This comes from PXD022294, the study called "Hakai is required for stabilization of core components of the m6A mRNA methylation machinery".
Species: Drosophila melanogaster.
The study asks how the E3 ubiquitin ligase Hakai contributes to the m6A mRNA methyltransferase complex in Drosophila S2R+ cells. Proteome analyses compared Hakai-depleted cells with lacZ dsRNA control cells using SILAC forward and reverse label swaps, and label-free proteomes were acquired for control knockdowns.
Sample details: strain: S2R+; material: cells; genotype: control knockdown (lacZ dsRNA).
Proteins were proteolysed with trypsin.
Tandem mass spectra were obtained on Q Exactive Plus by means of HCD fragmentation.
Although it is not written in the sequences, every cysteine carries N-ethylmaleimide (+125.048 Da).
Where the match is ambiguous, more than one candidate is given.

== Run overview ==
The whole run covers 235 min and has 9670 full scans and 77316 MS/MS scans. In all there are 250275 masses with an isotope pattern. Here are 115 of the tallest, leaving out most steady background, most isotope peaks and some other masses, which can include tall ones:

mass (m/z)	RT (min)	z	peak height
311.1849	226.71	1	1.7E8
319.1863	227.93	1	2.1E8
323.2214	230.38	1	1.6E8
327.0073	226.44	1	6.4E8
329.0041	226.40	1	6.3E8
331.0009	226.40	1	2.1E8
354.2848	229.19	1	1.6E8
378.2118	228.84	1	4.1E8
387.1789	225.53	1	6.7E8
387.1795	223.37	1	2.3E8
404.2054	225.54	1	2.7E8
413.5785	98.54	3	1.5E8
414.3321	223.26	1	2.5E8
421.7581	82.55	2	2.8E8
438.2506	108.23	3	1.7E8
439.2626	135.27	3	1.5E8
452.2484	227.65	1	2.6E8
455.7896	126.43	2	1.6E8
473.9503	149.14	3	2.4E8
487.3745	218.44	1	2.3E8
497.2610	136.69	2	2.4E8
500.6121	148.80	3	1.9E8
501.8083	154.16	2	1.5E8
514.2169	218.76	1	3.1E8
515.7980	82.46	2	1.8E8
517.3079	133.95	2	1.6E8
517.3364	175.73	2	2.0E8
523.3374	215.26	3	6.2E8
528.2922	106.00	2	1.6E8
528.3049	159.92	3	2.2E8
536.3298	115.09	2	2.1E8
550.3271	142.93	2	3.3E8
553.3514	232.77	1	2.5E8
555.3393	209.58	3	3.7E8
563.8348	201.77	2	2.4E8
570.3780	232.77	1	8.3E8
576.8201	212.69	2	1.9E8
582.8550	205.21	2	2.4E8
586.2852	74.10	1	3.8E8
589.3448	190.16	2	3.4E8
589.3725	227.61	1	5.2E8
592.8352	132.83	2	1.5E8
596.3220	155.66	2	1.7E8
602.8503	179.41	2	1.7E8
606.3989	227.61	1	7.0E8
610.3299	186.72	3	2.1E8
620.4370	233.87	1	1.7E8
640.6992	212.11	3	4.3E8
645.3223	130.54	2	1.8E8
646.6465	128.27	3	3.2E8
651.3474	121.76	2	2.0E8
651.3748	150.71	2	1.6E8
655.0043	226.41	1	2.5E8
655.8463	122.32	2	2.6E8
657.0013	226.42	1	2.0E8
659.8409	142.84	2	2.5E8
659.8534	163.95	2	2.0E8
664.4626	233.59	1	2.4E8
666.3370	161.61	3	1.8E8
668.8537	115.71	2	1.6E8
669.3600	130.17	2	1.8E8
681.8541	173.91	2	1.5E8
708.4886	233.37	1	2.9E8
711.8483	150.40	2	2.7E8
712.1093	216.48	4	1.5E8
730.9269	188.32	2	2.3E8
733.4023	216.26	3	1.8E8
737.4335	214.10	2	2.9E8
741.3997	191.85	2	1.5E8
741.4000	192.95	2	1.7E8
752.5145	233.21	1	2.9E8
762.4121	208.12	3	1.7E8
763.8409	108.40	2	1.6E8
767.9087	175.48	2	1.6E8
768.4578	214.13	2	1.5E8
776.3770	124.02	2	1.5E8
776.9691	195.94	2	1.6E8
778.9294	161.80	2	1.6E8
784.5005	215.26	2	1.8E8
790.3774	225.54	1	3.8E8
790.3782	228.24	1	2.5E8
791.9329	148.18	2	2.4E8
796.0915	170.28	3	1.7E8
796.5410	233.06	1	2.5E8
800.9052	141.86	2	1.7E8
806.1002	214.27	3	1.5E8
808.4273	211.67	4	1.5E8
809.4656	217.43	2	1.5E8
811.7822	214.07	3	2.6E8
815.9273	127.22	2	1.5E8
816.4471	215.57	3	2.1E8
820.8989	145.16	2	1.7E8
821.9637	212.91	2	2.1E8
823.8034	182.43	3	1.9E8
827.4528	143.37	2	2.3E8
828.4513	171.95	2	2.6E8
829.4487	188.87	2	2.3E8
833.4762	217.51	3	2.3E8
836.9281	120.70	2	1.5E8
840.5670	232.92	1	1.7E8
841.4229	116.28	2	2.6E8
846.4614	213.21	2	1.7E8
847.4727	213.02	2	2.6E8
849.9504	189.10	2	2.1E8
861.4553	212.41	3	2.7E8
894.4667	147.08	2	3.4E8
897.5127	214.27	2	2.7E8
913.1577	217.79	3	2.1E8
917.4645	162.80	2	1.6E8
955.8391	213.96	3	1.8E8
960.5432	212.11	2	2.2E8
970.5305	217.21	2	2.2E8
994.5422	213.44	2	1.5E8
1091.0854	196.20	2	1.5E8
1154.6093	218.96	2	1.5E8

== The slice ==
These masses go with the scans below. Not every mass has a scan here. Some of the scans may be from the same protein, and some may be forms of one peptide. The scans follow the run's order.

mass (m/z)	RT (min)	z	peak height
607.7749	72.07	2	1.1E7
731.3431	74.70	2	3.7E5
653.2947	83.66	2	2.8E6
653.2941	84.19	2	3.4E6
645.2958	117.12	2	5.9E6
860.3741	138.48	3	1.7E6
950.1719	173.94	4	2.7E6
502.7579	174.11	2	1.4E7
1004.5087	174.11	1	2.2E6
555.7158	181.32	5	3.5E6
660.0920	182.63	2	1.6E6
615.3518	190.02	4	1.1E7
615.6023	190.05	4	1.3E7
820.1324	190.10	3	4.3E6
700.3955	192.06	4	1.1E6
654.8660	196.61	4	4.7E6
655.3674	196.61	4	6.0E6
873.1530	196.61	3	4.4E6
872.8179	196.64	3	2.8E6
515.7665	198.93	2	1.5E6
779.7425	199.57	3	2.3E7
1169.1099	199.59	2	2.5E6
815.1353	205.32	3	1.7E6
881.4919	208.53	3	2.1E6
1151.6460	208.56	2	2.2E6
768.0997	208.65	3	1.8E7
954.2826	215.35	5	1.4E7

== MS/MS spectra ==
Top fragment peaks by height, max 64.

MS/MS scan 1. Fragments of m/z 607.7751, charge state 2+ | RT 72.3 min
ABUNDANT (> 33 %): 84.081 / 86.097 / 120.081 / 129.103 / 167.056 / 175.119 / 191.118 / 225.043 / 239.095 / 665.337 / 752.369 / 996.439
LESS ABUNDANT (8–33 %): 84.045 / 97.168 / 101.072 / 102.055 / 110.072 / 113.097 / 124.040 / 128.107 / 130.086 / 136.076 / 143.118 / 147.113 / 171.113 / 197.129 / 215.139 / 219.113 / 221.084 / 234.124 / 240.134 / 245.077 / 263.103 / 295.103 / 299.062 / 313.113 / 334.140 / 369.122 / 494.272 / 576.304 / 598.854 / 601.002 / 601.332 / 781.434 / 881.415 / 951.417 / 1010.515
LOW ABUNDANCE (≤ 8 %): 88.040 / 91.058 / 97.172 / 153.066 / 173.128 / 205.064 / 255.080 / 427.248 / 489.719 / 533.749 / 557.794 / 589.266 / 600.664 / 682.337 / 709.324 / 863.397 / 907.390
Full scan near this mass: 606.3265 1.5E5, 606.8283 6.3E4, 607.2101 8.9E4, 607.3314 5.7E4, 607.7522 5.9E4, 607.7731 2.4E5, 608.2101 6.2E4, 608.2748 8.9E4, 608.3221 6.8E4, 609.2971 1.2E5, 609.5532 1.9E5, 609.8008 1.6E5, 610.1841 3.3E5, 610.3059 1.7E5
Leading candidate: AFDESGNGYVR (near certain, 99%)
From: Fatty acid synthase (FASN1, B7Z001)
Annotation: 191.118 a2 | 996.439 y9 | 120.081 imm. F | 752.369 y7 | 175.119 y1 | 665.337 y6 | 219.113 b2 | 881.415 y8 | 84.045 imm. E-H2O | 334.140 b3 | 494.272 y4 | 136.076 imm. Y | 102.055 imm. E | 863.397 y8-H2O | 489.719 y9-H2O 2+ | 88.040 imm. D

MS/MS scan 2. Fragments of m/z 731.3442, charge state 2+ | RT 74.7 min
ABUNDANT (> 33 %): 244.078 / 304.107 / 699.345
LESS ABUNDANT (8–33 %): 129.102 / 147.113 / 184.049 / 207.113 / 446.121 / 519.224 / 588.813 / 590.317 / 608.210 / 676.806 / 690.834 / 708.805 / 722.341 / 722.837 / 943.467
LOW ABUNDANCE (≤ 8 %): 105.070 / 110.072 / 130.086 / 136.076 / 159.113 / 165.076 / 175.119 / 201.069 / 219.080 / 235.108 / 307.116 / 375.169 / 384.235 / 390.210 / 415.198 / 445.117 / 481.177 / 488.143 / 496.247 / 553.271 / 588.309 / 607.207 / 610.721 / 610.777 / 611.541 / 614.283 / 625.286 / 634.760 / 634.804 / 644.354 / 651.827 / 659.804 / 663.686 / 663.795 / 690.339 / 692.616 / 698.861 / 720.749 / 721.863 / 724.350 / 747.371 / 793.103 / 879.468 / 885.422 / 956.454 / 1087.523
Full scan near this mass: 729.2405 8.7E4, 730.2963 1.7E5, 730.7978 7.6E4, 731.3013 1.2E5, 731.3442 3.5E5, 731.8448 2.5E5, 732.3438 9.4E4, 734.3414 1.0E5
Leading candidate: RLNM[Oxidation]LSPDGSCK (likely, 80%); else another sequence or form (long shot, 20%)
From: Fatty acid synthase (FASN1, B7Z001), if the peptide is right
Annotation: 699.345 precursor-CH4SO 2+ | 129.102 y1-H2O | 519.224 y4 | 147.113 y1 | 722.837 precursor-NH3 2+ | 722.341 precursor-H2O 2+ | 943.467 b8 | 375.169 y2 | 130.086 y1-NH3 | 879.468 b8-CH4SO | 1087.523 b10 | 384.235 b3 | 644.354 b5

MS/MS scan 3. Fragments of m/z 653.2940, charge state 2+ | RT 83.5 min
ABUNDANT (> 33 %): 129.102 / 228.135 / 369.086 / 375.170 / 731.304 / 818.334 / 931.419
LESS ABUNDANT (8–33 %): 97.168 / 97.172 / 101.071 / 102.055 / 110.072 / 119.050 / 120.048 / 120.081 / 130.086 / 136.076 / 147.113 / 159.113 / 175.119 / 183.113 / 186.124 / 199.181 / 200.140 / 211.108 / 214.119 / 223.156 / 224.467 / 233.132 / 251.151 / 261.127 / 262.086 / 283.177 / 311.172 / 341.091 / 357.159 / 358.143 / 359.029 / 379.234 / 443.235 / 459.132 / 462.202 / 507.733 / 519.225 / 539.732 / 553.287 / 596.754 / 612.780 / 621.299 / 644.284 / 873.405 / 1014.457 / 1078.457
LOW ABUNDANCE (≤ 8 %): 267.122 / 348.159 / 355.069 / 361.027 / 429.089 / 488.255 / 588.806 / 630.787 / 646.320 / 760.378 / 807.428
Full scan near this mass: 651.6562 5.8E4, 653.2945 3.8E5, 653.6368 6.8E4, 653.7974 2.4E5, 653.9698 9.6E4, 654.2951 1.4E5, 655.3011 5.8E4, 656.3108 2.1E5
Leading candidate: LNM[Oxidation]LSPDGSCK (near certain, 99%)
From: Fatty acid synthase (FASN1, B7Z001)
Annotation: 731.304 y6 | 818.334 y7 | 129.102 y1-H2O | 931.419 b9 | 228.135 b2 | 375.170 b3 | 1078.457 y9 | 519.225 y4 | 262.086 NM[Oxidation] internal | 147.113 y1 | 200.140 a2 | 211.108 b2-NH3 | 358.143 b3-NH3 | 596.754 y10 2+ | 462.202 y3 | 1014.457 y9-CH4SO | 261.127 M[Oxidation]L internal | 233.132 M[Oxidation]L-CO internal | 130.086 y1-NH3 | 311.172 b3-CH4SO | 539.732 y9 2+ | 621.299 precursor-CH4SO 2+ | 507.733 y9-CH4SO 2+ | 357.159 b3-H2O | 644.284 precursor-H2O 2+ | 348.159 M[Oxidation]LS internal | 488.255 b4

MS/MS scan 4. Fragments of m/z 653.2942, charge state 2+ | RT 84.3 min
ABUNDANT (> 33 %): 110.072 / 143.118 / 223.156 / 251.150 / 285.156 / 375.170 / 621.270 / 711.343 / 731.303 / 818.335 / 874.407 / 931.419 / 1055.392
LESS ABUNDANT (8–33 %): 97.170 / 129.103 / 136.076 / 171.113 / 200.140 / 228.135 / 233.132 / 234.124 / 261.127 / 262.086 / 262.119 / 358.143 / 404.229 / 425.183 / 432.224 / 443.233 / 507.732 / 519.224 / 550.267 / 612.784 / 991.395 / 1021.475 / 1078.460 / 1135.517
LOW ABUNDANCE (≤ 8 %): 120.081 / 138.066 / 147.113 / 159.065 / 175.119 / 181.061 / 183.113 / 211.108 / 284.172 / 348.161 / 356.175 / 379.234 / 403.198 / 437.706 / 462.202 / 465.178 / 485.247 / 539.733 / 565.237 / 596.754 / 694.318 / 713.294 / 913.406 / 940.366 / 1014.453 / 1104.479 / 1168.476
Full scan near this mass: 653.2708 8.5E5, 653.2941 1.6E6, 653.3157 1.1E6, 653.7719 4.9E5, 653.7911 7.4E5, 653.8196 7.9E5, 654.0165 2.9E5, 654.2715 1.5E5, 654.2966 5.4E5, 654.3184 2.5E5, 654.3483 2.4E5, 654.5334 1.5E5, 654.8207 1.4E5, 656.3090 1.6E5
The same precursor as scan 3. Recurring here: scan 3's y1, y3, y4, y6, y7, y9, y9 2+ and y10 2+.
Leading candidate: LNM[Oxidation]LSPDGSCK (near certain, 99%)
From: Fatty acid synthase (FASN1, B7Z001)
Annotation: 818.335 y7 | 731.303 y6 | 375.170 b3 | 931.419 b9 | 228.135 b2 | 1078.460 y9 | 519.224 y4 | 129.103 y1-H2O | 358.143 b3-NH3 | 200.140 a2 | 507.732 y9-CH4SO 2+ | 462.202 y3 | 211.108 b2-NH3 | 1014.453 y9-CH4SO | 147.113 y1 | 596.754 y10 2+ | 713.294 y6-H2O | 913.406 b9-H2O | 348.161 M[Oxidation]LS internal | 539.733 y9 2+

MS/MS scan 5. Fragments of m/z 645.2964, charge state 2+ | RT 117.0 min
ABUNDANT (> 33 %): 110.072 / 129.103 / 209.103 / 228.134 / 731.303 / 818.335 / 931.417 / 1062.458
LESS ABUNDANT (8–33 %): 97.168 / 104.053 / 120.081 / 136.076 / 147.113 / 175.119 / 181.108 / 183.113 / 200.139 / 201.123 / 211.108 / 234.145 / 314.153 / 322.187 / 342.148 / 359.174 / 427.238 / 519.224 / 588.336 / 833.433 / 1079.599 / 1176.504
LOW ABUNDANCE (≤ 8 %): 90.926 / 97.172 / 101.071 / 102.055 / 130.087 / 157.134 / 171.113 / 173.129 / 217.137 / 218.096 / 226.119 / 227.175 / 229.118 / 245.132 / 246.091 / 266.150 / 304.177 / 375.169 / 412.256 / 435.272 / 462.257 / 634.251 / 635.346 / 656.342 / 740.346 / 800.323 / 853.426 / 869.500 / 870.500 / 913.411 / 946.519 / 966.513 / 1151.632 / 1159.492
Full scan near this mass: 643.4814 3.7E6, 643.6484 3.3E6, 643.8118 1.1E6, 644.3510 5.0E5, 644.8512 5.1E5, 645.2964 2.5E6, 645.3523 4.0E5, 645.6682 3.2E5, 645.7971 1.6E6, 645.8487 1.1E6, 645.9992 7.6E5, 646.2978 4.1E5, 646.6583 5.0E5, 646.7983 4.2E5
Relative to scan 3, the neutral mass is about 16.00 Da lighter. Recurring here: scan 3's b2, y1, y4, y6 and y7. Moved by the same mass: that scan's b3 to 359.174, y9 to 1062.458.
Leading candidate: LNMLSPDGSCK (near certain, 99%)
From: Fatty acid synthase (FASN1, B7Z001)
Annotation: 228.134 b2 | 818.335 y7 | 731.303 y6 | 129.103 y1-H2O | 1062.458 y9 | 931.417 y8 | 359.174 b3 | 519.224 y4 | 211.108 b2-NH3 | 183.113 LS-H2O internal | 342.148 b3-NH3 | 147.113 y1 | 201.123 LS internal | 200.139 a2 | 104.053 imm. M | 1176.504 y10 | 130.087 y1-NH3 | 246.091 NM internal | 634.251 y5 | 656.342 b6 | 375.169 y2 | 173.129 LS-CO internal | 217.137 ML-CO internal | 218.096 NM-CO internal | 245.132 ML internal | 800.323 y7-H2O | 913.411 y8-H2O

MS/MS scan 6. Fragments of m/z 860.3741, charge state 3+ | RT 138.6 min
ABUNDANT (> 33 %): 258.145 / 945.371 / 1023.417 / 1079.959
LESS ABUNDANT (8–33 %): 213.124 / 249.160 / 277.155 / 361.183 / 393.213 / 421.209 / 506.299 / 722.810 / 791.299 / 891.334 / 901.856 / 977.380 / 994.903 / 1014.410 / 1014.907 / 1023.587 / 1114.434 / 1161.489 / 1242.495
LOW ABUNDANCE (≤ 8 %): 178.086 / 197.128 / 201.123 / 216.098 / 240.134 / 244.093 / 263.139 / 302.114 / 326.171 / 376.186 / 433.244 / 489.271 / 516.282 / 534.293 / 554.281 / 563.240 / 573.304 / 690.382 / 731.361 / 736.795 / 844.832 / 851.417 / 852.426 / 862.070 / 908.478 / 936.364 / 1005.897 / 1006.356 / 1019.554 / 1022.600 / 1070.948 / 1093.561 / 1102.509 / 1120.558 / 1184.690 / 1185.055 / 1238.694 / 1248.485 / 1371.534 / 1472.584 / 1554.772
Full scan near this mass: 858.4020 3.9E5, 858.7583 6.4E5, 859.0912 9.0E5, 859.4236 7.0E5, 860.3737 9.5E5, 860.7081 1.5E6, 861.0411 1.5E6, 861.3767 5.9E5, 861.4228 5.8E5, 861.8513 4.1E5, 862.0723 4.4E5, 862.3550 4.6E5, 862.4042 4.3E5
Leading candidate: TGVYIGVSNSETEQHWCSDADR (near certain, 99%)
From: Fatty acid synthase (FASN1, B7Z001)
Annotation: 1023.417 y17 2+ | 258.145 b3 | 945.371 y15 2+ | 1079.959 y18 2+ | 421.209 b4 | 1161.489 y19 2+ | 977.380 y7 | 1114.434 y8 | 791.299 y6 | 1014.907 y17-NH3 2+ | 901.856 y14 2+ | 249.160 YI-CO internal | 361.183 y3 | 393.213 a4 | 994.903 y16 2+ | 506.299 a5 | 1014.410 y17-H2O 2+ | 1242.495 y9 | 277.155 YI internal | 534.293 b5 | 1371.534 y10 | 844.832 y13 2+ | 936.364 y15-H2O 2+ | 1472.584 y11 | 563.240 y5 | 433.244 GVYI internal | 240.134 b3-H2O | 690.382 b7 | 516.282 b5-H2O | 1070.948 y18-H2O 2+ | 736.795 y11 2+ | 573.304 b6-H2O | 263.139 VY internal

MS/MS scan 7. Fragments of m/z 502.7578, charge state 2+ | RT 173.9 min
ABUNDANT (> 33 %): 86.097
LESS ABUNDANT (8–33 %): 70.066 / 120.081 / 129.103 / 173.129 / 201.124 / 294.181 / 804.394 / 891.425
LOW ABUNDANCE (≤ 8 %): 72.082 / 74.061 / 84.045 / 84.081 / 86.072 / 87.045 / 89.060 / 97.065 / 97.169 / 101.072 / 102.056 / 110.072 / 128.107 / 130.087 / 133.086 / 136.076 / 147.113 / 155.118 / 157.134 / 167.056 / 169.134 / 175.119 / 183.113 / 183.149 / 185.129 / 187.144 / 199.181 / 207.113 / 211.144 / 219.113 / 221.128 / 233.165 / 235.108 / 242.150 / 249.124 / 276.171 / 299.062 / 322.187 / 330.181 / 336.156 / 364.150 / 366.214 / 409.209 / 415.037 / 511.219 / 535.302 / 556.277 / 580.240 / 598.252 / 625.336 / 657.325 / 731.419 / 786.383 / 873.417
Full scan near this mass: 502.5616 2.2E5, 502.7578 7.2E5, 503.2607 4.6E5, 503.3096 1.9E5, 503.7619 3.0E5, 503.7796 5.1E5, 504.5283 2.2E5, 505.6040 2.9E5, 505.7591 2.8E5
Leading candidate: ISFTFDFK (near certain, 99%)
From: Fatty acid synthase (FASN1, B7Z001)
Annotation: 86.097 imm. L/I | 120.081 imm. F | 891.425 y7 | 173.129 a2 | 804.394 y6 | 294.181 y2 | 201.124 b2 | 129.103 y1-H2O | 657.325 y5 | 84.081 imm. K-NH3 | 147.113 y1 | 556.277 y4 | 409.209 y3 | 249.124 FT internal | 130.087 y1-NH3 | 364.150 TFD internal | 511.219 FTFD internal | 74.061 imm. T | 207.113 SF-CO internal | 873.417 y7-H2O | 221.128 FT-CO internal | 235.108 SF internal | 276.171 y2-H2O | 336.156 SFT internal | 330.181 b3-H2O | 183.113 b2-H2O | 786.383 y6-H2O

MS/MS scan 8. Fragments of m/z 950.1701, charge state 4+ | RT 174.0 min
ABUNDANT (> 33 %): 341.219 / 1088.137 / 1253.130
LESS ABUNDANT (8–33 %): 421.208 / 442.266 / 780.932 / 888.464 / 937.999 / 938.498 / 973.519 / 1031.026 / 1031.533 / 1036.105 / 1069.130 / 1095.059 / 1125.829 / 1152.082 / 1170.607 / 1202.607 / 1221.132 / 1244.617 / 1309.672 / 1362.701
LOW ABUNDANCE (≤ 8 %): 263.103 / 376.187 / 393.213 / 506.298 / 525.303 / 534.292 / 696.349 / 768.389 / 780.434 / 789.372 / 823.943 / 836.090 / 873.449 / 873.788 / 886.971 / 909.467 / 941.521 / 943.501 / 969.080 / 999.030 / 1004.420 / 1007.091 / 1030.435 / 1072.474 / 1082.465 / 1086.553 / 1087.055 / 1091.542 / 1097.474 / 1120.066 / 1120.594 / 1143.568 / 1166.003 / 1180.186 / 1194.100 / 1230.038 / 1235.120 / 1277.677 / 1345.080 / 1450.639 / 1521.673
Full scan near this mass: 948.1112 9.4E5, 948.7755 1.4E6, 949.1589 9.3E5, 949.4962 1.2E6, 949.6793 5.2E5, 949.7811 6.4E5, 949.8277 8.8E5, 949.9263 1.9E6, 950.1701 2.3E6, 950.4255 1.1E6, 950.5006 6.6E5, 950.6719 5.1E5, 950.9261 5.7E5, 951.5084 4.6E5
Leading candidate: TGVYIGVSN[Deamidated]SETEQHWCSDADRVNGYGLTGCAR selected as M+1 (likely, 65%); else TGVYIGVSNSETEQHWCSDADRVNGYGLTGCAR selected as M+2 (long shot, 20%)
Either deamidation, or the instrument picked a heavier isotope.
From: Fatty acid synthase (FASN1, B7Z001)
Annotation, assuming the first: 421.208 b4 | 534.292 b5 | 1097.474 y18 2+ | 506.298 a5 | 393.213 a4 | 789.372 y14 2+ | 1166.003 y19 2+ | 1230.038 y20 2+ | 1345.080 y22 2+ | 969.080 y24 3+ | 696.349 y12 2+

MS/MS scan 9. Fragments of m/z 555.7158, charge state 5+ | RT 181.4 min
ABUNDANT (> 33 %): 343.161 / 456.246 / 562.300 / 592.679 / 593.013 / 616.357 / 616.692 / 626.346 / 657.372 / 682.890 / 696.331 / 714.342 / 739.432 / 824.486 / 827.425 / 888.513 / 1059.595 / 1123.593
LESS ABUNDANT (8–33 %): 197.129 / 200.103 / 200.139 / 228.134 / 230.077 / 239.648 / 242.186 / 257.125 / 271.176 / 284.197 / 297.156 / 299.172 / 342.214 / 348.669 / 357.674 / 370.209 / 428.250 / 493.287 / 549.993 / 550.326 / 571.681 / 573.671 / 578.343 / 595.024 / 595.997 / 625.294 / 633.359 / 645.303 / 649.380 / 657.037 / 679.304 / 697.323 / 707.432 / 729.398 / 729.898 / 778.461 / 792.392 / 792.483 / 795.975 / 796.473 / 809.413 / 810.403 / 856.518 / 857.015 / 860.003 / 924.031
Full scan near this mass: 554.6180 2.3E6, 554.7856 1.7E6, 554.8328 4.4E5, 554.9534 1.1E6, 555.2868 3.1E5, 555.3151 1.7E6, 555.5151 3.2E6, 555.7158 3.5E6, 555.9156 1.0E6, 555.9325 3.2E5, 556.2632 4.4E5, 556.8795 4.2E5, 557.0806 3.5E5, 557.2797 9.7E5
Leading candidate: EGKVDNALVAGAGLILKPTM[Oxidation]SLQFKR selected as M+2 (near certain, 98%)
From: Fatty acid synthase (FASN1, B7Z001)
Annotation: 714.342 b7 | 739.432 y12 2+ | 616.692 b19 3+ | 682.890 y11 2+ | 593.013 y16 3+ iso1 | 824.486 y14 2+ | 1123.593 y9 | 616.357 y17 3+ | 592.679 y16 3+ | 888.513 y16 2+ | 827.425 b8 | 562.300 y9 2+ | 696.331 b7-H2O | 626.346 y10 2+ | 1059.595 y9-CH4SO | 299.172 NAL internal | 924.031 y17 2+ | 228.134 VAG internal | 550.326 y14 3+ iso1 | 230.077 DN internal | 809.413 b8-H2O | 796.473 y13 2+ iso1 | 348.669 b7-H2O 2+ | 810.403 b8-NH3 | 649.380 y18 3+ | 284.197 ALV internal | 357.674 b7 2+ | 857.015 y16-CH4SO 2+ iso1 | 242.186 LK internal | 573.671 y15 3+ | 578.343 y4 | 625.294 b6-H2O | 707.432 y12-CH4SO 2+ | 493.287 y12 3+ | 795.975 y13 2+ | 792.483 y14-CH4SO 2+ | 860.003 y15 2+ | 856.518 y16-CH4SO 2+ | 778.461 y6 | 257.125 AGAG internal | 200.103 AGA internal | 297.156 b3-H2O | 549.993 y14 3+

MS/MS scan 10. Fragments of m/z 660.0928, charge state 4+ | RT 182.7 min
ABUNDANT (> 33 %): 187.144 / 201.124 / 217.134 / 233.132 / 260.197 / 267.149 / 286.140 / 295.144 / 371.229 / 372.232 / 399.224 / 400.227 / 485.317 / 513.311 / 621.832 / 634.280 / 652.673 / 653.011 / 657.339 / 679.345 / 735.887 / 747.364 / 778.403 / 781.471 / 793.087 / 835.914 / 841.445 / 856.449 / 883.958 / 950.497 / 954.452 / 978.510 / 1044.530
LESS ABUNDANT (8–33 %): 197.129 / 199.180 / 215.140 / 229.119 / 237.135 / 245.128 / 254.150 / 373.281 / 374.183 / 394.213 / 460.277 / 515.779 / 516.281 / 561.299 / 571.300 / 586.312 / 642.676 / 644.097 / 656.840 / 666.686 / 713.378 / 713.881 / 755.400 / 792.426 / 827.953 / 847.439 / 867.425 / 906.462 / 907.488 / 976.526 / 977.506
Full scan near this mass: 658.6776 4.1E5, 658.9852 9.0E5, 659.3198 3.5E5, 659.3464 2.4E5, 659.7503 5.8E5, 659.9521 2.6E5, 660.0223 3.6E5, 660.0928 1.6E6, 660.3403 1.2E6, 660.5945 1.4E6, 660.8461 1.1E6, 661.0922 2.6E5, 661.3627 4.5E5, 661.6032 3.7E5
Leading candidate: M[Oxidation]LLELTHEAIIDAGLNPSDLRGSR (very likely, 90%)
From: Fatty acid synthase (FASN1, B7Z001)
Annotation: 621.832 y12 2+ | 679.345 y13 2+ | 793.087 y22 3+ | 735.887 y14 2+ | 233.132 a2 | 883.958 y17-NH3 2+ | 827.953 y16 2+ | 197.129 b2-CH4SO | 644.097 precursor-CH4SO 4+ | 245.128 y2-NH3 | 586.312 y11 2+ | 792.426 y15 2+ | 755.400 y21 3+

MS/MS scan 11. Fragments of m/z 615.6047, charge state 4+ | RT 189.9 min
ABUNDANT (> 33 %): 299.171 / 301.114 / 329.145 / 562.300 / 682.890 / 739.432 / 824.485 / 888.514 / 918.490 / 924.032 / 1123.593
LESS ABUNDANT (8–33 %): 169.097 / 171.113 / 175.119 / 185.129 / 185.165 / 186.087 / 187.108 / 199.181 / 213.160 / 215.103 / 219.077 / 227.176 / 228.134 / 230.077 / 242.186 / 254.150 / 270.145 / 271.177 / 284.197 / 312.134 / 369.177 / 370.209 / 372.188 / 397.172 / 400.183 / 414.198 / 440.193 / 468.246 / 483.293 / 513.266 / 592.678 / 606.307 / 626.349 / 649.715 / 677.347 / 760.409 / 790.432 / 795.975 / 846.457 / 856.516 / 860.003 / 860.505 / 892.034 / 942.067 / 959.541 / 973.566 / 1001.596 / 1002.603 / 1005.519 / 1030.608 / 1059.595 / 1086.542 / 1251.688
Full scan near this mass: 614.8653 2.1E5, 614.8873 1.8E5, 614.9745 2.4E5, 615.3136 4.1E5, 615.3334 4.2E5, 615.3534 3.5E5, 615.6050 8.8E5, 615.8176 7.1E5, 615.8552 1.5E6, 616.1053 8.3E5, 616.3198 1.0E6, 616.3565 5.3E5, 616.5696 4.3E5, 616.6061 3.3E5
Leading candidate: VDNALVAGAGLILKPTM[Oxidation]SLQFKR selected as M+1 (near certain, 98%)
From: Fatty acid synthase (FASN1, B7Z001)
Annotation: 924.032 y17 2+ | 888.514 y16 2+ | 1123.593 y9 | 824.485 y14 2+ | 739.432 y12 2+ | 301.114 DNA internal | 299.171 NAL internal | 682.890 y11 2+ | 329.145 b3 | 562.300 y9 2+ | 973.566 y18 2+ | 215.103 b2 | 171.113 VA internal | 185.165 LV-CO internal | 400.183 b4 | 626.349 y10 2+ | 175.119 y1 | 592.678 y16 3+ | 1059.595 y9-CH4SO | 414.198 DNAL internal | 892.034 y17-CH4SO 2+ | 186.087 NA internal | 230.077 DN internal | 187.108 a2 | 284.197 ALV internal | 513.266 b5 | 213.160 LV internal | 856.516 y16-CH4SO 2+ | 199.181 LI-CO internal | 860.505 y15 2+ iso1 | 228.134 VAG internal | 185.129 AL internal | 1251.688 y10 | 372.188 a4 | 227.176 LI internal | 860.003 y15 2+ | 242.186 LK internal | 795.975 y13 2+

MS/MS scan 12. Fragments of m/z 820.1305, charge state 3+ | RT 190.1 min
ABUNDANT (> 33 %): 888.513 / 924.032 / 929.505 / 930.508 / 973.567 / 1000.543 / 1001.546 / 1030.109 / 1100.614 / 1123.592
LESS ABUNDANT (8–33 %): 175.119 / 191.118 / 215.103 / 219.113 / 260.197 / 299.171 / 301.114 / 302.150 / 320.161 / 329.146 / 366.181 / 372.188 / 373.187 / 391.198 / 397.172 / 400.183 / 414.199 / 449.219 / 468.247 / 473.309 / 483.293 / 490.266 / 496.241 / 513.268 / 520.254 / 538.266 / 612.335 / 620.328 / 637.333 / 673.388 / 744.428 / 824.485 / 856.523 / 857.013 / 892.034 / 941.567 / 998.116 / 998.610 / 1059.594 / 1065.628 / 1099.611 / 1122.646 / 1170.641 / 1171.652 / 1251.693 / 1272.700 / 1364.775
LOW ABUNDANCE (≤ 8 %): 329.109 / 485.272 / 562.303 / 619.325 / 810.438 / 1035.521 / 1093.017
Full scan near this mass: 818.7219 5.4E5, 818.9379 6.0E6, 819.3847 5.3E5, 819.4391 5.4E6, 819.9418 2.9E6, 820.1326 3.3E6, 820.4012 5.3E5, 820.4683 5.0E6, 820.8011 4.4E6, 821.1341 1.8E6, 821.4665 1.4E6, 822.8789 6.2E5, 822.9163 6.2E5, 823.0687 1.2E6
Leading candidate: VDNALVAGAGLILKPTM[Oxidation]SLQFKR (near certain, 99%)
From: Fatty acid synthase (FASN1, B7Z001)
Annotation: 924.032 y17 2+ | 973.567 y18 2+ | 888.513 y16 2+ | 1123.592 y9 | 1030.109 y19 2+ | 892.034 y17-CH4SO 2+ | 1171.652 y22-NH3 2+ | 400.183 b4 | 513.268 b5 | 329.146 b3 | 301.114 DNA internal | 299.171 NAL internal | 941.567 y18-CH4SO 2+ | 496.241 b5-NH3 | 414.199 DNAL internal | 1059.594 y9-CH4SO | 1364.775 y11 | 175.119 y1 | 824.485 y14 2+ | 998.610 y19-CH4SO 2+ iso1 | 1251.693 y10 | 372.188 a4 | 998.116 y19-CH4SO 2+ | 612.335 b6 | 1065.628 y20 2+ | 1122.646 y21 2+ | 215.103 b2 | 485.272 a5 | 562.303 y9 2+
Probably co-isolated: FAFTAVAGQAAENVLK/2 at m/z 818.94, with 219.113 b2 | 260.197 y2 | 366.181 b3 | 473.309 y4 | 538.266 b5 | 637.333 b6 | 673.388 y6 | 744.428 y7 | 929.505 y9 | 1000.543 y10 | 1035.521 b11 | 1099.611 y11 | 1170.641 y12

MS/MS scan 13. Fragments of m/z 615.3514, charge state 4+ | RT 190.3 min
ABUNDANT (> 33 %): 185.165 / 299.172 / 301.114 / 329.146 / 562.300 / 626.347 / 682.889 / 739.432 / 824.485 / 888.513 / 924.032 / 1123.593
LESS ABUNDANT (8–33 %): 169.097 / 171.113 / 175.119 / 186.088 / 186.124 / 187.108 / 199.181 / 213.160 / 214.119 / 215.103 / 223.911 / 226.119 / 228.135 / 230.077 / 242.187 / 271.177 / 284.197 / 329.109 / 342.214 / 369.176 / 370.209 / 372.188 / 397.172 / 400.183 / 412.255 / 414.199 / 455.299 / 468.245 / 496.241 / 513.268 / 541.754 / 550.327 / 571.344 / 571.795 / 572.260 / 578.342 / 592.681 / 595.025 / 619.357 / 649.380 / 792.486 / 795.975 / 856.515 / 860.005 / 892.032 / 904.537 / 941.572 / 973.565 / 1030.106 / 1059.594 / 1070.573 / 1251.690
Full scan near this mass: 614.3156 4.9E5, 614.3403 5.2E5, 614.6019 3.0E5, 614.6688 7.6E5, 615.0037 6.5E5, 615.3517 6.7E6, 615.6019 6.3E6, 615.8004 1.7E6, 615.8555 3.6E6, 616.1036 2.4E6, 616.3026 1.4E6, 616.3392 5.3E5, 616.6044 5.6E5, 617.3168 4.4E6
Same neutral mass as scan 12, in a different charge state and at about the same time. The peaks in common include that scan's y9, y9 2+, y10, y14 2+, y16 2+, y17 2+, y18 2+ and y19 2+.
Leading candidate: VDNALVAGAGLILKPTM[Oxidation]SLQFKR (near certain, 99%)
From: Fatty acid synthase (FASN1, B7Z001)
Annotation: 924.032 y17 2+ | 888.513 y16 2+ | 824.485 y14 2+ | 1123.593 y9 | 739.432 y12 2+ | 682.889 y11 2+ | 329.146 b3 | 185.165 LV-CO internal | 301.114 DNA internal | 562.300 y9 2+ | 299.172 NAL internal | 626.347 y10 2+ | 1059.594 y9-CH4SO | 973.565 y18 2+ | 400.183 b4 | 215.103 b2 | 213.160 LV internal | 892.032 y17-CH4SO 2+ | 856.515 y16-CH4SO 2+ | 860.005 y15 2+ | 186.088 NA internal | 284.197 ALV internal | 414.199 DNAL internal | 230.077 DN internal | 372.188 a4 | 187.108 a2 | 592.681 y16 3+ | 175.119 y1 | 795.975 y13 2+ | 242.187 LK internal | 228.135 VAG internal | 1030.106 y19 2+ | 171.113 VA internal | 578.342 y4 | 1251.690 y10 | 513.268 b5 | 649.380 y18 3+ | 941.572 y18-CH4SO 2+ | 496.241 b5-NH3 | 792.486 y14-CH4SO 2+

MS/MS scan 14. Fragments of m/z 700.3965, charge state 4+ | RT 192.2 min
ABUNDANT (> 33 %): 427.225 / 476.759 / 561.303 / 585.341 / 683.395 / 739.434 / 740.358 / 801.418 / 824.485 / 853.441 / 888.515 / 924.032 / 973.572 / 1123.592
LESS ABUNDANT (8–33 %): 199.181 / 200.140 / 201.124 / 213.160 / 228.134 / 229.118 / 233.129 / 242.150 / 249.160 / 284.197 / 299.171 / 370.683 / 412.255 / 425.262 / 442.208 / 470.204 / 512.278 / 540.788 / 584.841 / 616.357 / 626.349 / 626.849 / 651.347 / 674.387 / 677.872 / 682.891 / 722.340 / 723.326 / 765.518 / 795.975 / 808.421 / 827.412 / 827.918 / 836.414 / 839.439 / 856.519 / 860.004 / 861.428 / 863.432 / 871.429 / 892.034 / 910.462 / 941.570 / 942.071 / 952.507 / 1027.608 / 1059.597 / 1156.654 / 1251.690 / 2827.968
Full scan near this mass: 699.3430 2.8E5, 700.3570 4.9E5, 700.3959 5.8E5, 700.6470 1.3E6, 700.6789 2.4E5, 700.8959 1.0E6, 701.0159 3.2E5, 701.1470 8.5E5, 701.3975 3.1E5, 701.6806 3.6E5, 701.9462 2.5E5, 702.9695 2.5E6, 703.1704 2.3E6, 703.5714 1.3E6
Leading candidate: no reliable match

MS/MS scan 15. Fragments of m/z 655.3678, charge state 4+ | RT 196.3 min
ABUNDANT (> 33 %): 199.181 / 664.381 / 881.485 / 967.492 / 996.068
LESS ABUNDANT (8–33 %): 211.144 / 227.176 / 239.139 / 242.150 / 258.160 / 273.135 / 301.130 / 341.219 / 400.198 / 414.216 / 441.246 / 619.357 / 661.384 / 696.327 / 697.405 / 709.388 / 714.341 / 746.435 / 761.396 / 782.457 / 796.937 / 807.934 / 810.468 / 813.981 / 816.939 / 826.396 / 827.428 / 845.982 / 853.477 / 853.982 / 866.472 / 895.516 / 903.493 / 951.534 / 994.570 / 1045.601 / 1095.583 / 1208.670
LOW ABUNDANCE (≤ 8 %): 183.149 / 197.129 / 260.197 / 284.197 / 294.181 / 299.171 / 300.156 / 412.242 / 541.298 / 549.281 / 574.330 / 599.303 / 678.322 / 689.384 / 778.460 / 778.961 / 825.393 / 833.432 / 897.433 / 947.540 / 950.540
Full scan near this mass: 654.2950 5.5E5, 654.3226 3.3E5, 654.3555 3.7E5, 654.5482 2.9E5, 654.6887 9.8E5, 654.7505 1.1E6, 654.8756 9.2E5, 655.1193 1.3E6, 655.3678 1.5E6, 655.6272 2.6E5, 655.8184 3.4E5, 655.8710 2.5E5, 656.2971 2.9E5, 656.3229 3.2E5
Leading candidate: EGKVDNALVAGAGLILKPTM[Oxidation]SLQFK selected as M+2 (very likely, 90%)
From: Fatty acid synthase (FASN1, B7Z001)
Annotation: 967.492 y8 | 845.982 y16 2+ | 714.341 b7 | 810.468 y15 2+ | 827.428 b8 | 746.435 y13 2+ | 895.516 y17 2+ | 341.219 LVAG internal | 1095.583 y9 | 242.150 AGL internal | 661.384 y11 2+ | 903.493 y8-CH4SO | 1208.670 y10 | 813.981 y16-CH4SO 2+ | 696.327 b7-H2O | 414.216 b8 2+ | 294.181 y2 | 778.961 y15-CH4SO 2+ iso1 | 778.460 y15-CH4SO 2+ | 299.171 NAL internal | 284.197 ALV internal

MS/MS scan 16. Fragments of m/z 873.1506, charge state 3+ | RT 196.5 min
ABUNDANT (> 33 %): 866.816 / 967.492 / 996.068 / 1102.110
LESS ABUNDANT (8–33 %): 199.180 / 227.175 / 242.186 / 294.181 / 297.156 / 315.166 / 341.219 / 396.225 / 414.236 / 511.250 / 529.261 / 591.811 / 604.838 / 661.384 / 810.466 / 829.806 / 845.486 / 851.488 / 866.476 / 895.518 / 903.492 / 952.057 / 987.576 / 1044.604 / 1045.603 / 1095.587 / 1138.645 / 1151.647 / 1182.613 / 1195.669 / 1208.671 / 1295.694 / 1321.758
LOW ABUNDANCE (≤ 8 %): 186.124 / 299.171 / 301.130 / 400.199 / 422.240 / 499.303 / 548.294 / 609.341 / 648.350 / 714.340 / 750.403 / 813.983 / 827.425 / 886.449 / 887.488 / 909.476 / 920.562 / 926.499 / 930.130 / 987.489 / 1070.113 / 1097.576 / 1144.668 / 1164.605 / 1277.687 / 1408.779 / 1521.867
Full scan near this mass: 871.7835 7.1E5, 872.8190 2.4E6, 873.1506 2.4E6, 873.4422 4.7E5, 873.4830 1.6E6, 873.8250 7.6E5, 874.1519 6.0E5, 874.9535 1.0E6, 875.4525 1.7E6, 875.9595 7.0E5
Leading candidate: EGKVDNALVAGAGLILKPTM[Oxidation]SLQFK selected as M+1 (near certain, 98%)
From: Fatty acid synthase (FASN1, B7Z001)
Annotation: 866.816 precursor-H2O 3+ | 967.492 y8 | 1102.110 y21 2+ | 1095.587 y9 | 1208.671 y10 | 903.492 y8-CH4SO | 1151.647 y22 2+ | 952.057 y18 2+ | 851.488 precursor-CH4SO 3+ | 895.518 y17 2+ | 414.236 b4 | 294.181 y2 | 341.219 LVAG internal | 987.576 y19 2+ | 1044.604 y20 2+ | 199.180 LI-CO internal | 1295.694 b14 | 242.186 LK internal | 396.225 b4-H2O | 591.811 b13 2+ | 810.466 y15 2+ | 297.156 b3-H2O | 1321.758 y11 | 529.261 b5 | 1182.613 b13 | 829.806 y24 3+ | 227.175 LI internal | 604.838 y10 2+ | 661.384 y11 2+ | 315.166 b3 | 511.250 b5-H2O | 648.350 b14 2+ | 1521.867 b16 | 1408.779 b15 | 548.294 y9 2+ | 714.340 b7 | 926.499 b9 | 186.124 GK internal | 827.425 b8 | 1277.687 b14-H2O | 1144.668 y10-CH4SO | 1164.605 b13-H2O | 1070.113 y21-CH4SO 2+ | 909.476 b9-NH3 | 422.240 y3 | 299.171 NAL internal

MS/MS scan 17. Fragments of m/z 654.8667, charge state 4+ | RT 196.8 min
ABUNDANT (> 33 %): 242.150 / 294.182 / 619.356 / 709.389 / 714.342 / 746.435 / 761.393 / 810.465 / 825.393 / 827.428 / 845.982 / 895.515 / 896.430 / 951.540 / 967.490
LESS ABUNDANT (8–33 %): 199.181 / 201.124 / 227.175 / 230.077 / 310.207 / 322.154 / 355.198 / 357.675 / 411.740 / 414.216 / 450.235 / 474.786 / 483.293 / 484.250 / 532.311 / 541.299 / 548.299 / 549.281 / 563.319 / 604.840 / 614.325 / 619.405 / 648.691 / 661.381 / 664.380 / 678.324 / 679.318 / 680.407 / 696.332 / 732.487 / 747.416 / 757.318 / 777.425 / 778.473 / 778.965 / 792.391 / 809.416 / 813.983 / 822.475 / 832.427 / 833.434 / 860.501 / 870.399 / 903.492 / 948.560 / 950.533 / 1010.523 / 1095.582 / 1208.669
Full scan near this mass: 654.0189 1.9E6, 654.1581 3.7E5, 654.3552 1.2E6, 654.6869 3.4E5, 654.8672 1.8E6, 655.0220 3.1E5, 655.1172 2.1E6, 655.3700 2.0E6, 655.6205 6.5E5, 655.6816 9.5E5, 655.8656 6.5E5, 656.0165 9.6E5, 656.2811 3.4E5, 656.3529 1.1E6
Leading candidate: EGKVDNALVAGAGLILKPTM[Oxidation]SLQFK (very likely, 90%)
From: Fatty acid synthase (FASN1, B7Z001)
Annotation: 845.982 y16 2+ | 810.465 y15 2+ | 967.490 y8 | 714.342 b7 | 827.428 b8 | 895.515 y17 2+ | 746.435 y13 2+ | 242.150 LQ internal | 294.182 y2 | 903.492 y8-CH4SO | 661.381 y11 2+ | 1095.582 y9 | 809.416 b8-H2O | 813.983 y16-CH4SO 2+ | 696.332 b7-H2O | 199.181 LI-CO internal | 1208.669 y10 | 414.216 b8 2+ | 604.840 y10 2+ | 548.299 y9 2+ | 227.175 LI internal | 201.124 SL internal | 322.154 b6 2+ | 230.077 DN internal | 484.250 y8 2+ | 357.675 b7 2+

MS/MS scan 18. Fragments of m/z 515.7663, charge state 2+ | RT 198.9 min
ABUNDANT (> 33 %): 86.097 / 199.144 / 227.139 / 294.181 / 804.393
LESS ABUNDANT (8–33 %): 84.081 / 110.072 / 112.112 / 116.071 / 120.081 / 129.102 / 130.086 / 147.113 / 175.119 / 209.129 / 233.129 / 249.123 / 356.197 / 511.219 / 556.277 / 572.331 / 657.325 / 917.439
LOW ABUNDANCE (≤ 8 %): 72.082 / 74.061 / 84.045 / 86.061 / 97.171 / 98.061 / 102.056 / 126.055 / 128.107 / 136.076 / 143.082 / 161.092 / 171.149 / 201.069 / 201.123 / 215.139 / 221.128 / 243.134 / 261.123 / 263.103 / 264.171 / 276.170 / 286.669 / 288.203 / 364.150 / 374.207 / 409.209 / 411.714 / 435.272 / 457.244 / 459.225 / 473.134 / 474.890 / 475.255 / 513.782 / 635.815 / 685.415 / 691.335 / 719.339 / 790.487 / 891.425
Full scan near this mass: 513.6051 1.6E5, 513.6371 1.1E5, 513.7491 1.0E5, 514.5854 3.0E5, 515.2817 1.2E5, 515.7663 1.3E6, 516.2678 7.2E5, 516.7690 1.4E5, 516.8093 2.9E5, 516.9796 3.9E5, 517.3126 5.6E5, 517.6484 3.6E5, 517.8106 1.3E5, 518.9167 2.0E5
Compared with scan 7, the neutral mass is about 26.02 Da heavier. Shared peaks include that scan's y1, y2, y3, y4, y5, y6 and y7. Moved by the same mass: that scan's b2 to 227.139.
Leading candidate: [Delta:H(2)C(2)]-ISFTFDFK (likely, 80%); else another sequence or form (long shot, 20%)
From: Fatty acid synthase (FASN1, B7Z001), if the peptide is right
Annotation: 86.097 imm. L/I | 199.144 a2 | 294.181 y2 | 227.139 b2 | 804.393 y6 | 209.129 b2-H2O | 112.112 a1 | 120.081 imm. F | 129.102 y1-H2O | 147.113 y1 | 657.325 y5 | 84.081 imm. K-NH3 | 130.086 y1-NH3 | 249.123 FT internal | 356.197 b3-H2O | 511.219 FTFD internal | 556.277 y4 | 276.170 y2-H2O | 364.150 TFD internal | 891.425 y7 | 409.209 y3 | 457.244 b4-H2O | 475.255 b4 | 221.128 FT-CO internal | 374.207 b3 | 719.339 b6-H2O | 74.061 imm. T | 263.103 FD internal

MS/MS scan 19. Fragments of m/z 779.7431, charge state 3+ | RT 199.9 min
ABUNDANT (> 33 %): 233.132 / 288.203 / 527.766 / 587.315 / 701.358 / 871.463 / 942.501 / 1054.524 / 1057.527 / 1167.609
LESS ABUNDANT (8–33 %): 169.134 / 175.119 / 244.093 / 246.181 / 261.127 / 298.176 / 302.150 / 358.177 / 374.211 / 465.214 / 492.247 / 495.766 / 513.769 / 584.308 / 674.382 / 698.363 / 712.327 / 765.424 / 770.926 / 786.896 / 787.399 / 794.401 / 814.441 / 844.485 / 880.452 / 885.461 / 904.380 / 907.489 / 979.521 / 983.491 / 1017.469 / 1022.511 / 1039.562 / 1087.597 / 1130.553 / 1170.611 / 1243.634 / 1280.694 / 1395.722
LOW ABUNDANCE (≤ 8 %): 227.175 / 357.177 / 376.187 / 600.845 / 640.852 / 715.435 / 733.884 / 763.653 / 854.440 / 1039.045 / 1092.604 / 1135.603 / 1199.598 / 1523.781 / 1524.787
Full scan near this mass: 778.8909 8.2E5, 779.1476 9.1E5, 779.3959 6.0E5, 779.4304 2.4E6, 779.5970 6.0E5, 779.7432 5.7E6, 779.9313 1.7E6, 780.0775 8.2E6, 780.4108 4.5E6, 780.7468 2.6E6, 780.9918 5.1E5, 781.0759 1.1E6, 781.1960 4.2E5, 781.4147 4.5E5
Leading candidate: M[Oxidation]LLELTHEAIIDAGLNPSDLR (near certain, 99%)
From: Fatty acid synthase (FASN1, B7Z001)
Annotation: 587.315 y5 | 701.358 y6 | 871.463 y8 | 1167.609 b10 | 1057.527 y10 | 1054.524 b9 | 288.203 y2 | 527.766 b9 2+ | 942.501 y9 | 233.132 a2 | 1170.611 y11 | 584.308 b10 2+ | 698.363 b12 2+ | 814.441 y7 | 261.127 b2 | 374.211 b3 | 492.247 b8 2+ | 175.119 y1 | 1395.722 b12 | 983.491 b8 | 244.093 DAG internal | 1280.694 b11 | 357.177 IDAG internal | 1039.045 y19 2+ | 227.175 LL internal | 640.852 b11 2+ | 854.440 b7 | 1524.787 b14 iso1 | 1523.781 b14 | 733.884 b13 2+

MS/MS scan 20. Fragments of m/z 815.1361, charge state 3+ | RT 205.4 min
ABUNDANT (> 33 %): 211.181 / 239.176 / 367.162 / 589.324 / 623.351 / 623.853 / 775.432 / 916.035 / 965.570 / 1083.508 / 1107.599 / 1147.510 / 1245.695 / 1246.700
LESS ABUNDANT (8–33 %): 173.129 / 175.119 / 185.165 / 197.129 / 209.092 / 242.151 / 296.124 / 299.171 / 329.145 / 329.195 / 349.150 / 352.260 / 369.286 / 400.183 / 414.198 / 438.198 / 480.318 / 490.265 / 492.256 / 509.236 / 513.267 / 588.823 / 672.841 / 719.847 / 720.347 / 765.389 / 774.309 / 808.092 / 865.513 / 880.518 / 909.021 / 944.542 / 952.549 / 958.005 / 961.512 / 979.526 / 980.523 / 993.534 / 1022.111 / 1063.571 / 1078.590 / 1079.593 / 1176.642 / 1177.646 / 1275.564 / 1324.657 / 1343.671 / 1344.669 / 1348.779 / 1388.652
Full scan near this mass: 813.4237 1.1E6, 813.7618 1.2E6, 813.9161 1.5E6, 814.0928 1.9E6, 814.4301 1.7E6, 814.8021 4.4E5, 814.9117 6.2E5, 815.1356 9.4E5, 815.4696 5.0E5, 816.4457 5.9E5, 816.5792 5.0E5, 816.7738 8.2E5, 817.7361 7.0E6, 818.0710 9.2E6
Leading candidate: VDNALVAGAGLILKPTMSLQFKR selected as M+1 (very likely, 90%)
From: Fatty acid synthase (FASN1, B7Z001)
Annotation: 916.035 y17 2+ | 965.570 y18 2+ | 1107.599 y9 | 1022.111 y19 2+ | 880.518 y16 2+ | 175.119 y1 | 400.183 b4 | 513.267 b5 | 329.145 b3 | 1348.779 y11

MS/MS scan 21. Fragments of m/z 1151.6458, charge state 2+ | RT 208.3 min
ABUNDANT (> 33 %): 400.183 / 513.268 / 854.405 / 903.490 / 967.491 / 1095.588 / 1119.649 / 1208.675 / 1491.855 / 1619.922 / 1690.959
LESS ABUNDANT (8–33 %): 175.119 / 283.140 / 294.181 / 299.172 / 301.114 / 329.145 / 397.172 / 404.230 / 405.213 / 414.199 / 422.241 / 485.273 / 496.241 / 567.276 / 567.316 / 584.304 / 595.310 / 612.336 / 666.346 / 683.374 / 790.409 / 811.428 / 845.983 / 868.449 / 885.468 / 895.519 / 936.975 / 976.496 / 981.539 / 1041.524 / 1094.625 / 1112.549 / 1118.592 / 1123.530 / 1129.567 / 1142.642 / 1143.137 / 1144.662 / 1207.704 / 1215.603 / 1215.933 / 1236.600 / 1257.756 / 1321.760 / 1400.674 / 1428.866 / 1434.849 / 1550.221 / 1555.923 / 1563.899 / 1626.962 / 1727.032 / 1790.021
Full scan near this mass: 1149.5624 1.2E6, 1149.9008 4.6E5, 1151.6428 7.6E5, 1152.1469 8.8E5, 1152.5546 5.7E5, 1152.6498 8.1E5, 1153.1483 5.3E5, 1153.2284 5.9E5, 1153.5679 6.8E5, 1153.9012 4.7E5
Against scan 12, this peptide measures about 156.09 Da lighter. The peaks in common include that scan's b3, b4, b5 and b6. Shifted by that mass, divided by the ion's charge: scan 12's y9 to 967.491 (y8 here), y10 to 1095.588 (y9 here), y11 to 1208.675 (y10 here), y17 2+ to 845.983 (y16 2+ here), y18 2+ to 895.519 (y17 2+ here).
Leading candidate: VDNALVAGAGLILKPTM[Oxidation]SLQFK (near certain, 99%)
From: Fatty acid synthase (FASN1, B7Z001)
Annotation: 1119.649 precursor-CH4SO 2+ | 967.491 y8 | 1690.959 y16 | 513.268 b5 | 1619.922 y15 | 1208.675 y10 | 1491.855 y13 | 903.490 y8-CH4SO | 1095.588 y9 | 400.183 b4 | 1321.760 y11 | 981.539 b11 | 414.199 DNAL internal | 1143.137 precursor-NH3 2+ | 612.336 b6 | 294.181 y2 | 1555.923 y15-CH4SO | 1094.625 b12 | 595.310 b6-NH3 | 1626.962 y16-CH4SO | 496.241 b5-NH3 | 485.273 a5 | 1790.021 y17 | 811.428 b9 | 868.449 b10 | 666.346 b7-NH3 | 1207.704 b13 | 1257.756 y11-CH4SO | 299.172 NAL internal | 845.983 y16 2+ | 895.519 y17 2+ | 329.145 b3 | 1142.642 precursor-H2O 2+ | 683.374 b7 | 405.213 y3-NH3 | 422.241 y3 | 301.114 DNA internal | 1434.849 y12 | 404.230 y3-H2O

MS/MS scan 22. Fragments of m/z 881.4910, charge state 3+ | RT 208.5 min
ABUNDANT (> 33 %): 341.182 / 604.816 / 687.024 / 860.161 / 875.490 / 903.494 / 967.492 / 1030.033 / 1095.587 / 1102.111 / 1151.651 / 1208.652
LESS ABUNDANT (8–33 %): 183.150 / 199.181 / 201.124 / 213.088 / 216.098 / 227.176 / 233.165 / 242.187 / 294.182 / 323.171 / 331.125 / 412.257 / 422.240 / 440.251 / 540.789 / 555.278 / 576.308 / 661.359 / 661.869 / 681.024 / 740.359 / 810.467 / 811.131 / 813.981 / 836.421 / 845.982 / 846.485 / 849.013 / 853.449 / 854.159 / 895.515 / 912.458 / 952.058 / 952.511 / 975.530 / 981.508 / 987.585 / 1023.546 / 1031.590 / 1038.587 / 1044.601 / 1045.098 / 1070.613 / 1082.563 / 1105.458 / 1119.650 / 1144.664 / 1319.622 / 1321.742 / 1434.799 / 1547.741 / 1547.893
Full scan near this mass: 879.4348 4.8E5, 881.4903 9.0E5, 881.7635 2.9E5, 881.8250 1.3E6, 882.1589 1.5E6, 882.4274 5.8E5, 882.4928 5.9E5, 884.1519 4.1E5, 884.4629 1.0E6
Against scan 17, this peptide measures about 26.01 Da heavier. The peaks in common include scan 17's y2, y8, y9, y15 2+, y16 2+ and y17 2+. Shifted by that mass: that scan's b7 to 740.359, b8 to 853.449.
Leading candidate: [Delta:H(2)C(2)]-EGKVDNALVAGAGLILKPTM[Oxidation]SLQFK (likely, 70%); else another sequence or form (long shot, 30%)
From: Fatty acid synthase (FASN1, B7Z001), if the peptide is right
Annotation: 967.492 y8 | 860.161 precursor-CH4SO 3+ | 1102.111 y21 2+ | 903.494 y8-CH4SO | 604.816 b13 2+ | 875.490 precursor-H2O 3+ | 1151.651 y22 2+ | 341.182 b3 | 1095.587 y9 | 440.251 b4 | 555.278 b5 | 1321.742 precursor 2+ | 895.515 y17 2+ | 952.058 y18 2+ | 294.182 y2 | 422.240 y3 | 846.485 y16 2+ iso1 | 199.181 LI-CO internal | 661.359 b14 2+ | 1434.799 b15 | 1045.098 y20 2+ iso1 | 845.982 y16 2+ | 540.789 b11 2+ | 952.511 b9 | 213.088 b2 | 323.171 b3-H2O | 242.187 LK internal | 740.359 b7 | 227.176 LI internal | 987.585 y19 2+ | 853.449 b8 | 412.257 a4 | 1044.601 y20 2+ | 1119.650 y22-CH4SO 2+ | 1547.893 b16 | 810.467 y15 2+ | 813.981 y16-CH4SO 2+ | 576.308 b12 2+ | 201.124 SL internal | 1023.546 b10 | 1031.590 y9-CH4SO | 836.421 b8-NH3

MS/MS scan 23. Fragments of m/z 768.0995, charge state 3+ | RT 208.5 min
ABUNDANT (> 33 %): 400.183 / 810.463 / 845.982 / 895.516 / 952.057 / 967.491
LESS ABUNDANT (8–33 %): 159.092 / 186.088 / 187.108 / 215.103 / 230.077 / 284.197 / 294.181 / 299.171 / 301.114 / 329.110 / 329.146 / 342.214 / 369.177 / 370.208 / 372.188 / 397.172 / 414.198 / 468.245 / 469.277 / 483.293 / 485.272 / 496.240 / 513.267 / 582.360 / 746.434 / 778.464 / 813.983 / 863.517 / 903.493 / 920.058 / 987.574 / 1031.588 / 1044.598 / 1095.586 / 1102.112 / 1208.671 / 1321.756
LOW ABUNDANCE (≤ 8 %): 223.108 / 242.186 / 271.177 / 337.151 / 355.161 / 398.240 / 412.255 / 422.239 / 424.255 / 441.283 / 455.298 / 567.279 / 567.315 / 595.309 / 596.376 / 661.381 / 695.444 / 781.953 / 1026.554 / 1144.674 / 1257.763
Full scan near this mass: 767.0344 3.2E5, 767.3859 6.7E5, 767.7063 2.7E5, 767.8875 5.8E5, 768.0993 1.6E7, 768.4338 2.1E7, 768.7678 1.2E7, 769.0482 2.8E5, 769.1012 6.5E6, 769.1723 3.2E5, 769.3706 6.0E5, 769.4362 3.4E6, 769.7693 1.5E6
Same neutral mass as scan 21, in a different charge state and at about the same time. Recurring here: that scan's y2, y3, y8, y9, y10, y11, y16 2+ and y17 2+.
Leading candidate: VDNALVAGAGLILKPTM[Oxidation]SLQFK (near certain, 99%)
From: Fatty acid synthase (FASN1, B7Z001)
Annotation: 895.516 y17 2+ | 845.982 y16 2+ | 967.491 y8 | 810.463 y15 2+ | 952.057 y18 2+ | 400.183 b4 | 301.114 DNA internal | 329.146 b3 | 299.171 NAL internal | 513.267 b5 | 813.983 y16-CH4SO 2+ | 863.517 y17-CH4SO 2+ | 1208.671 y10 | 414.198 DNAL internal | 1095.586 y9 | 903.493 y8-CH4SO | 496.240 b5-NH3 | 215.103 b2 | 294.181 y2 | 372.188 a4 | 987.574 y19 2+ | 1321.756 y11 | 1044.598 y20 2+ | 186.088 NA internal | 187.108 a2 | 920.058 y18-CH4SO 2+ | 1102.112 y21 2+ | 778.464 y15-CH4SO 2+ | 746.434 y13 2+ | 230.077 DN internal | 485.272 a5 | 284.197 ALV internal | 1031.588 y9-CH4SO | 1144.674 y10-CH4SO | 422.239 y3 | 781.953 y14 2+ | 398.240 NALV internal | 661.381 y11 2+ | 1257.763 y11-CH4SO | 242.186 LK internal | 595.309 b6-NH3

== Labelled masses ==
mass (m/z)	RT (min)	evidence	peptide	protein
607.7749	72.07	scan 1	AFDESGNGYVR	FASN1
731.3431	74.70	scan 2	RLNM[Oxidation]LSPDGSCK (uncertain)	FASN1, if the peptide is right
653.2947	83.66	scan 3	LNM[Oxidation]LSPDGSCK	FASN1
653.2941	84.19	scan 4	LNM[Oxidation]LSPDGSCK	FASN1
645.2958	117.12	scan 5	LNMLSPDGSCK	FASN1
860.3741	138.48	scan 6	TGVYIGVSNSETEQHWCSDADR	FASN1
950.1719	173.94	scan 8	TGVYIGVSN[Deamidated]SETEQHWCSDADRVNGYGLTGCAR selected as M+1 (uncertain)	FASN1
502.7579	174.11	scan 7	ISFTFDFK	FASN1
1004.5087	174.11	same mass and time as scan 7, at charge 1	ISFTFDFK	FASN1
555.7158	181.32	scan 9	EGKVDNALVAGAGLILKPTM[Oxidation]SLQFKR selected as M+2	FASN1
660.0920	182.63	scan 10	M[Oxidation]LLELTHEAIIDAGLNPSDLRGSR	FASN1
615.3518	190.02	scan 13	VDNALVAGAGLILKPTM[Oxidation]SLQFKR	FASN1
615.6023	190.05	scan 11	VDNALVAGAGLILKPTM[Oxidation]SLQFKR selected as M+1	FASN1
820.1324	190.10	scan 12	VDNALVAGAGLILKPTM[Oxidation]SLQFKR	FASN1
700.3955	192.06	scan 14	unassigned	-
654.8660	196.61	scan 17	EGKVDNALVAGAGLILKPTM[Oxidation]SLQFK	FASN1
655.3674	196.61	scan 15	EGKVDNALVAGAGLILKPTM[Oxidation]SLQFK selected as M+2	FASN1
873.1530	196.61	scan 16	EGKVDNALVAGAGLILKPTM[Oxidation]SLQFK selected as M+1	FASN1
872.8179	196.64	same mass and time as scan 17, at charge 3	EGKVDNALVAGAGLILKPTM[Oxidation]SLQFK	FASN1
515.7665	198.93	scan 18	[Delta:H(2)C(2)]-ISFTFDFK (uncertain)	FASN1, if the peptide is right
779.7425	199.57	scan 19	M[Oxidation]LLELTHEAIIDAGLNPSDLR	FASN1
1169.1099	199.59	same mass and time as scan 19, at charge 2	M[Oxidation]LLELTHEAIIDAGLNPSDLR	FASN1
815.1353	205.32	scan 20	VDNALVAGAGLILKPTMSLQFKR selected as M+1	FASN1
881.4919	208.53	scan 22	[Delta:H(2)C(2)]-EGKVDNALVAGAGLILKPTM[Oxidation]SLQFK (uncertain)	FASN1, if the peptide is right
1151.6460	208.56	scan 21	VDNALVAGAGLILKPTM[Oxidation]SLQFK	FASN1
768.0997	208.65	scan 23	VDNALVAGAGLILKPTM[Oxidation]SLQFK	FASN1
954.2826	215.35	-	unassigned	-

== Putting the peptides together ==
- Scans 1, 3, 4, 5, 6, 7, 8, 9, 10, 11, 12, 13, 15, 16, 17, 19, 20, 21 and 23: 11 peptides of Fatty acid synthase (FASN1, B7Z001). These scans cover residues 221-277, 284-291 and 317-364 of its 2540 residues. Scans 2, 18 and 22 may belong here too.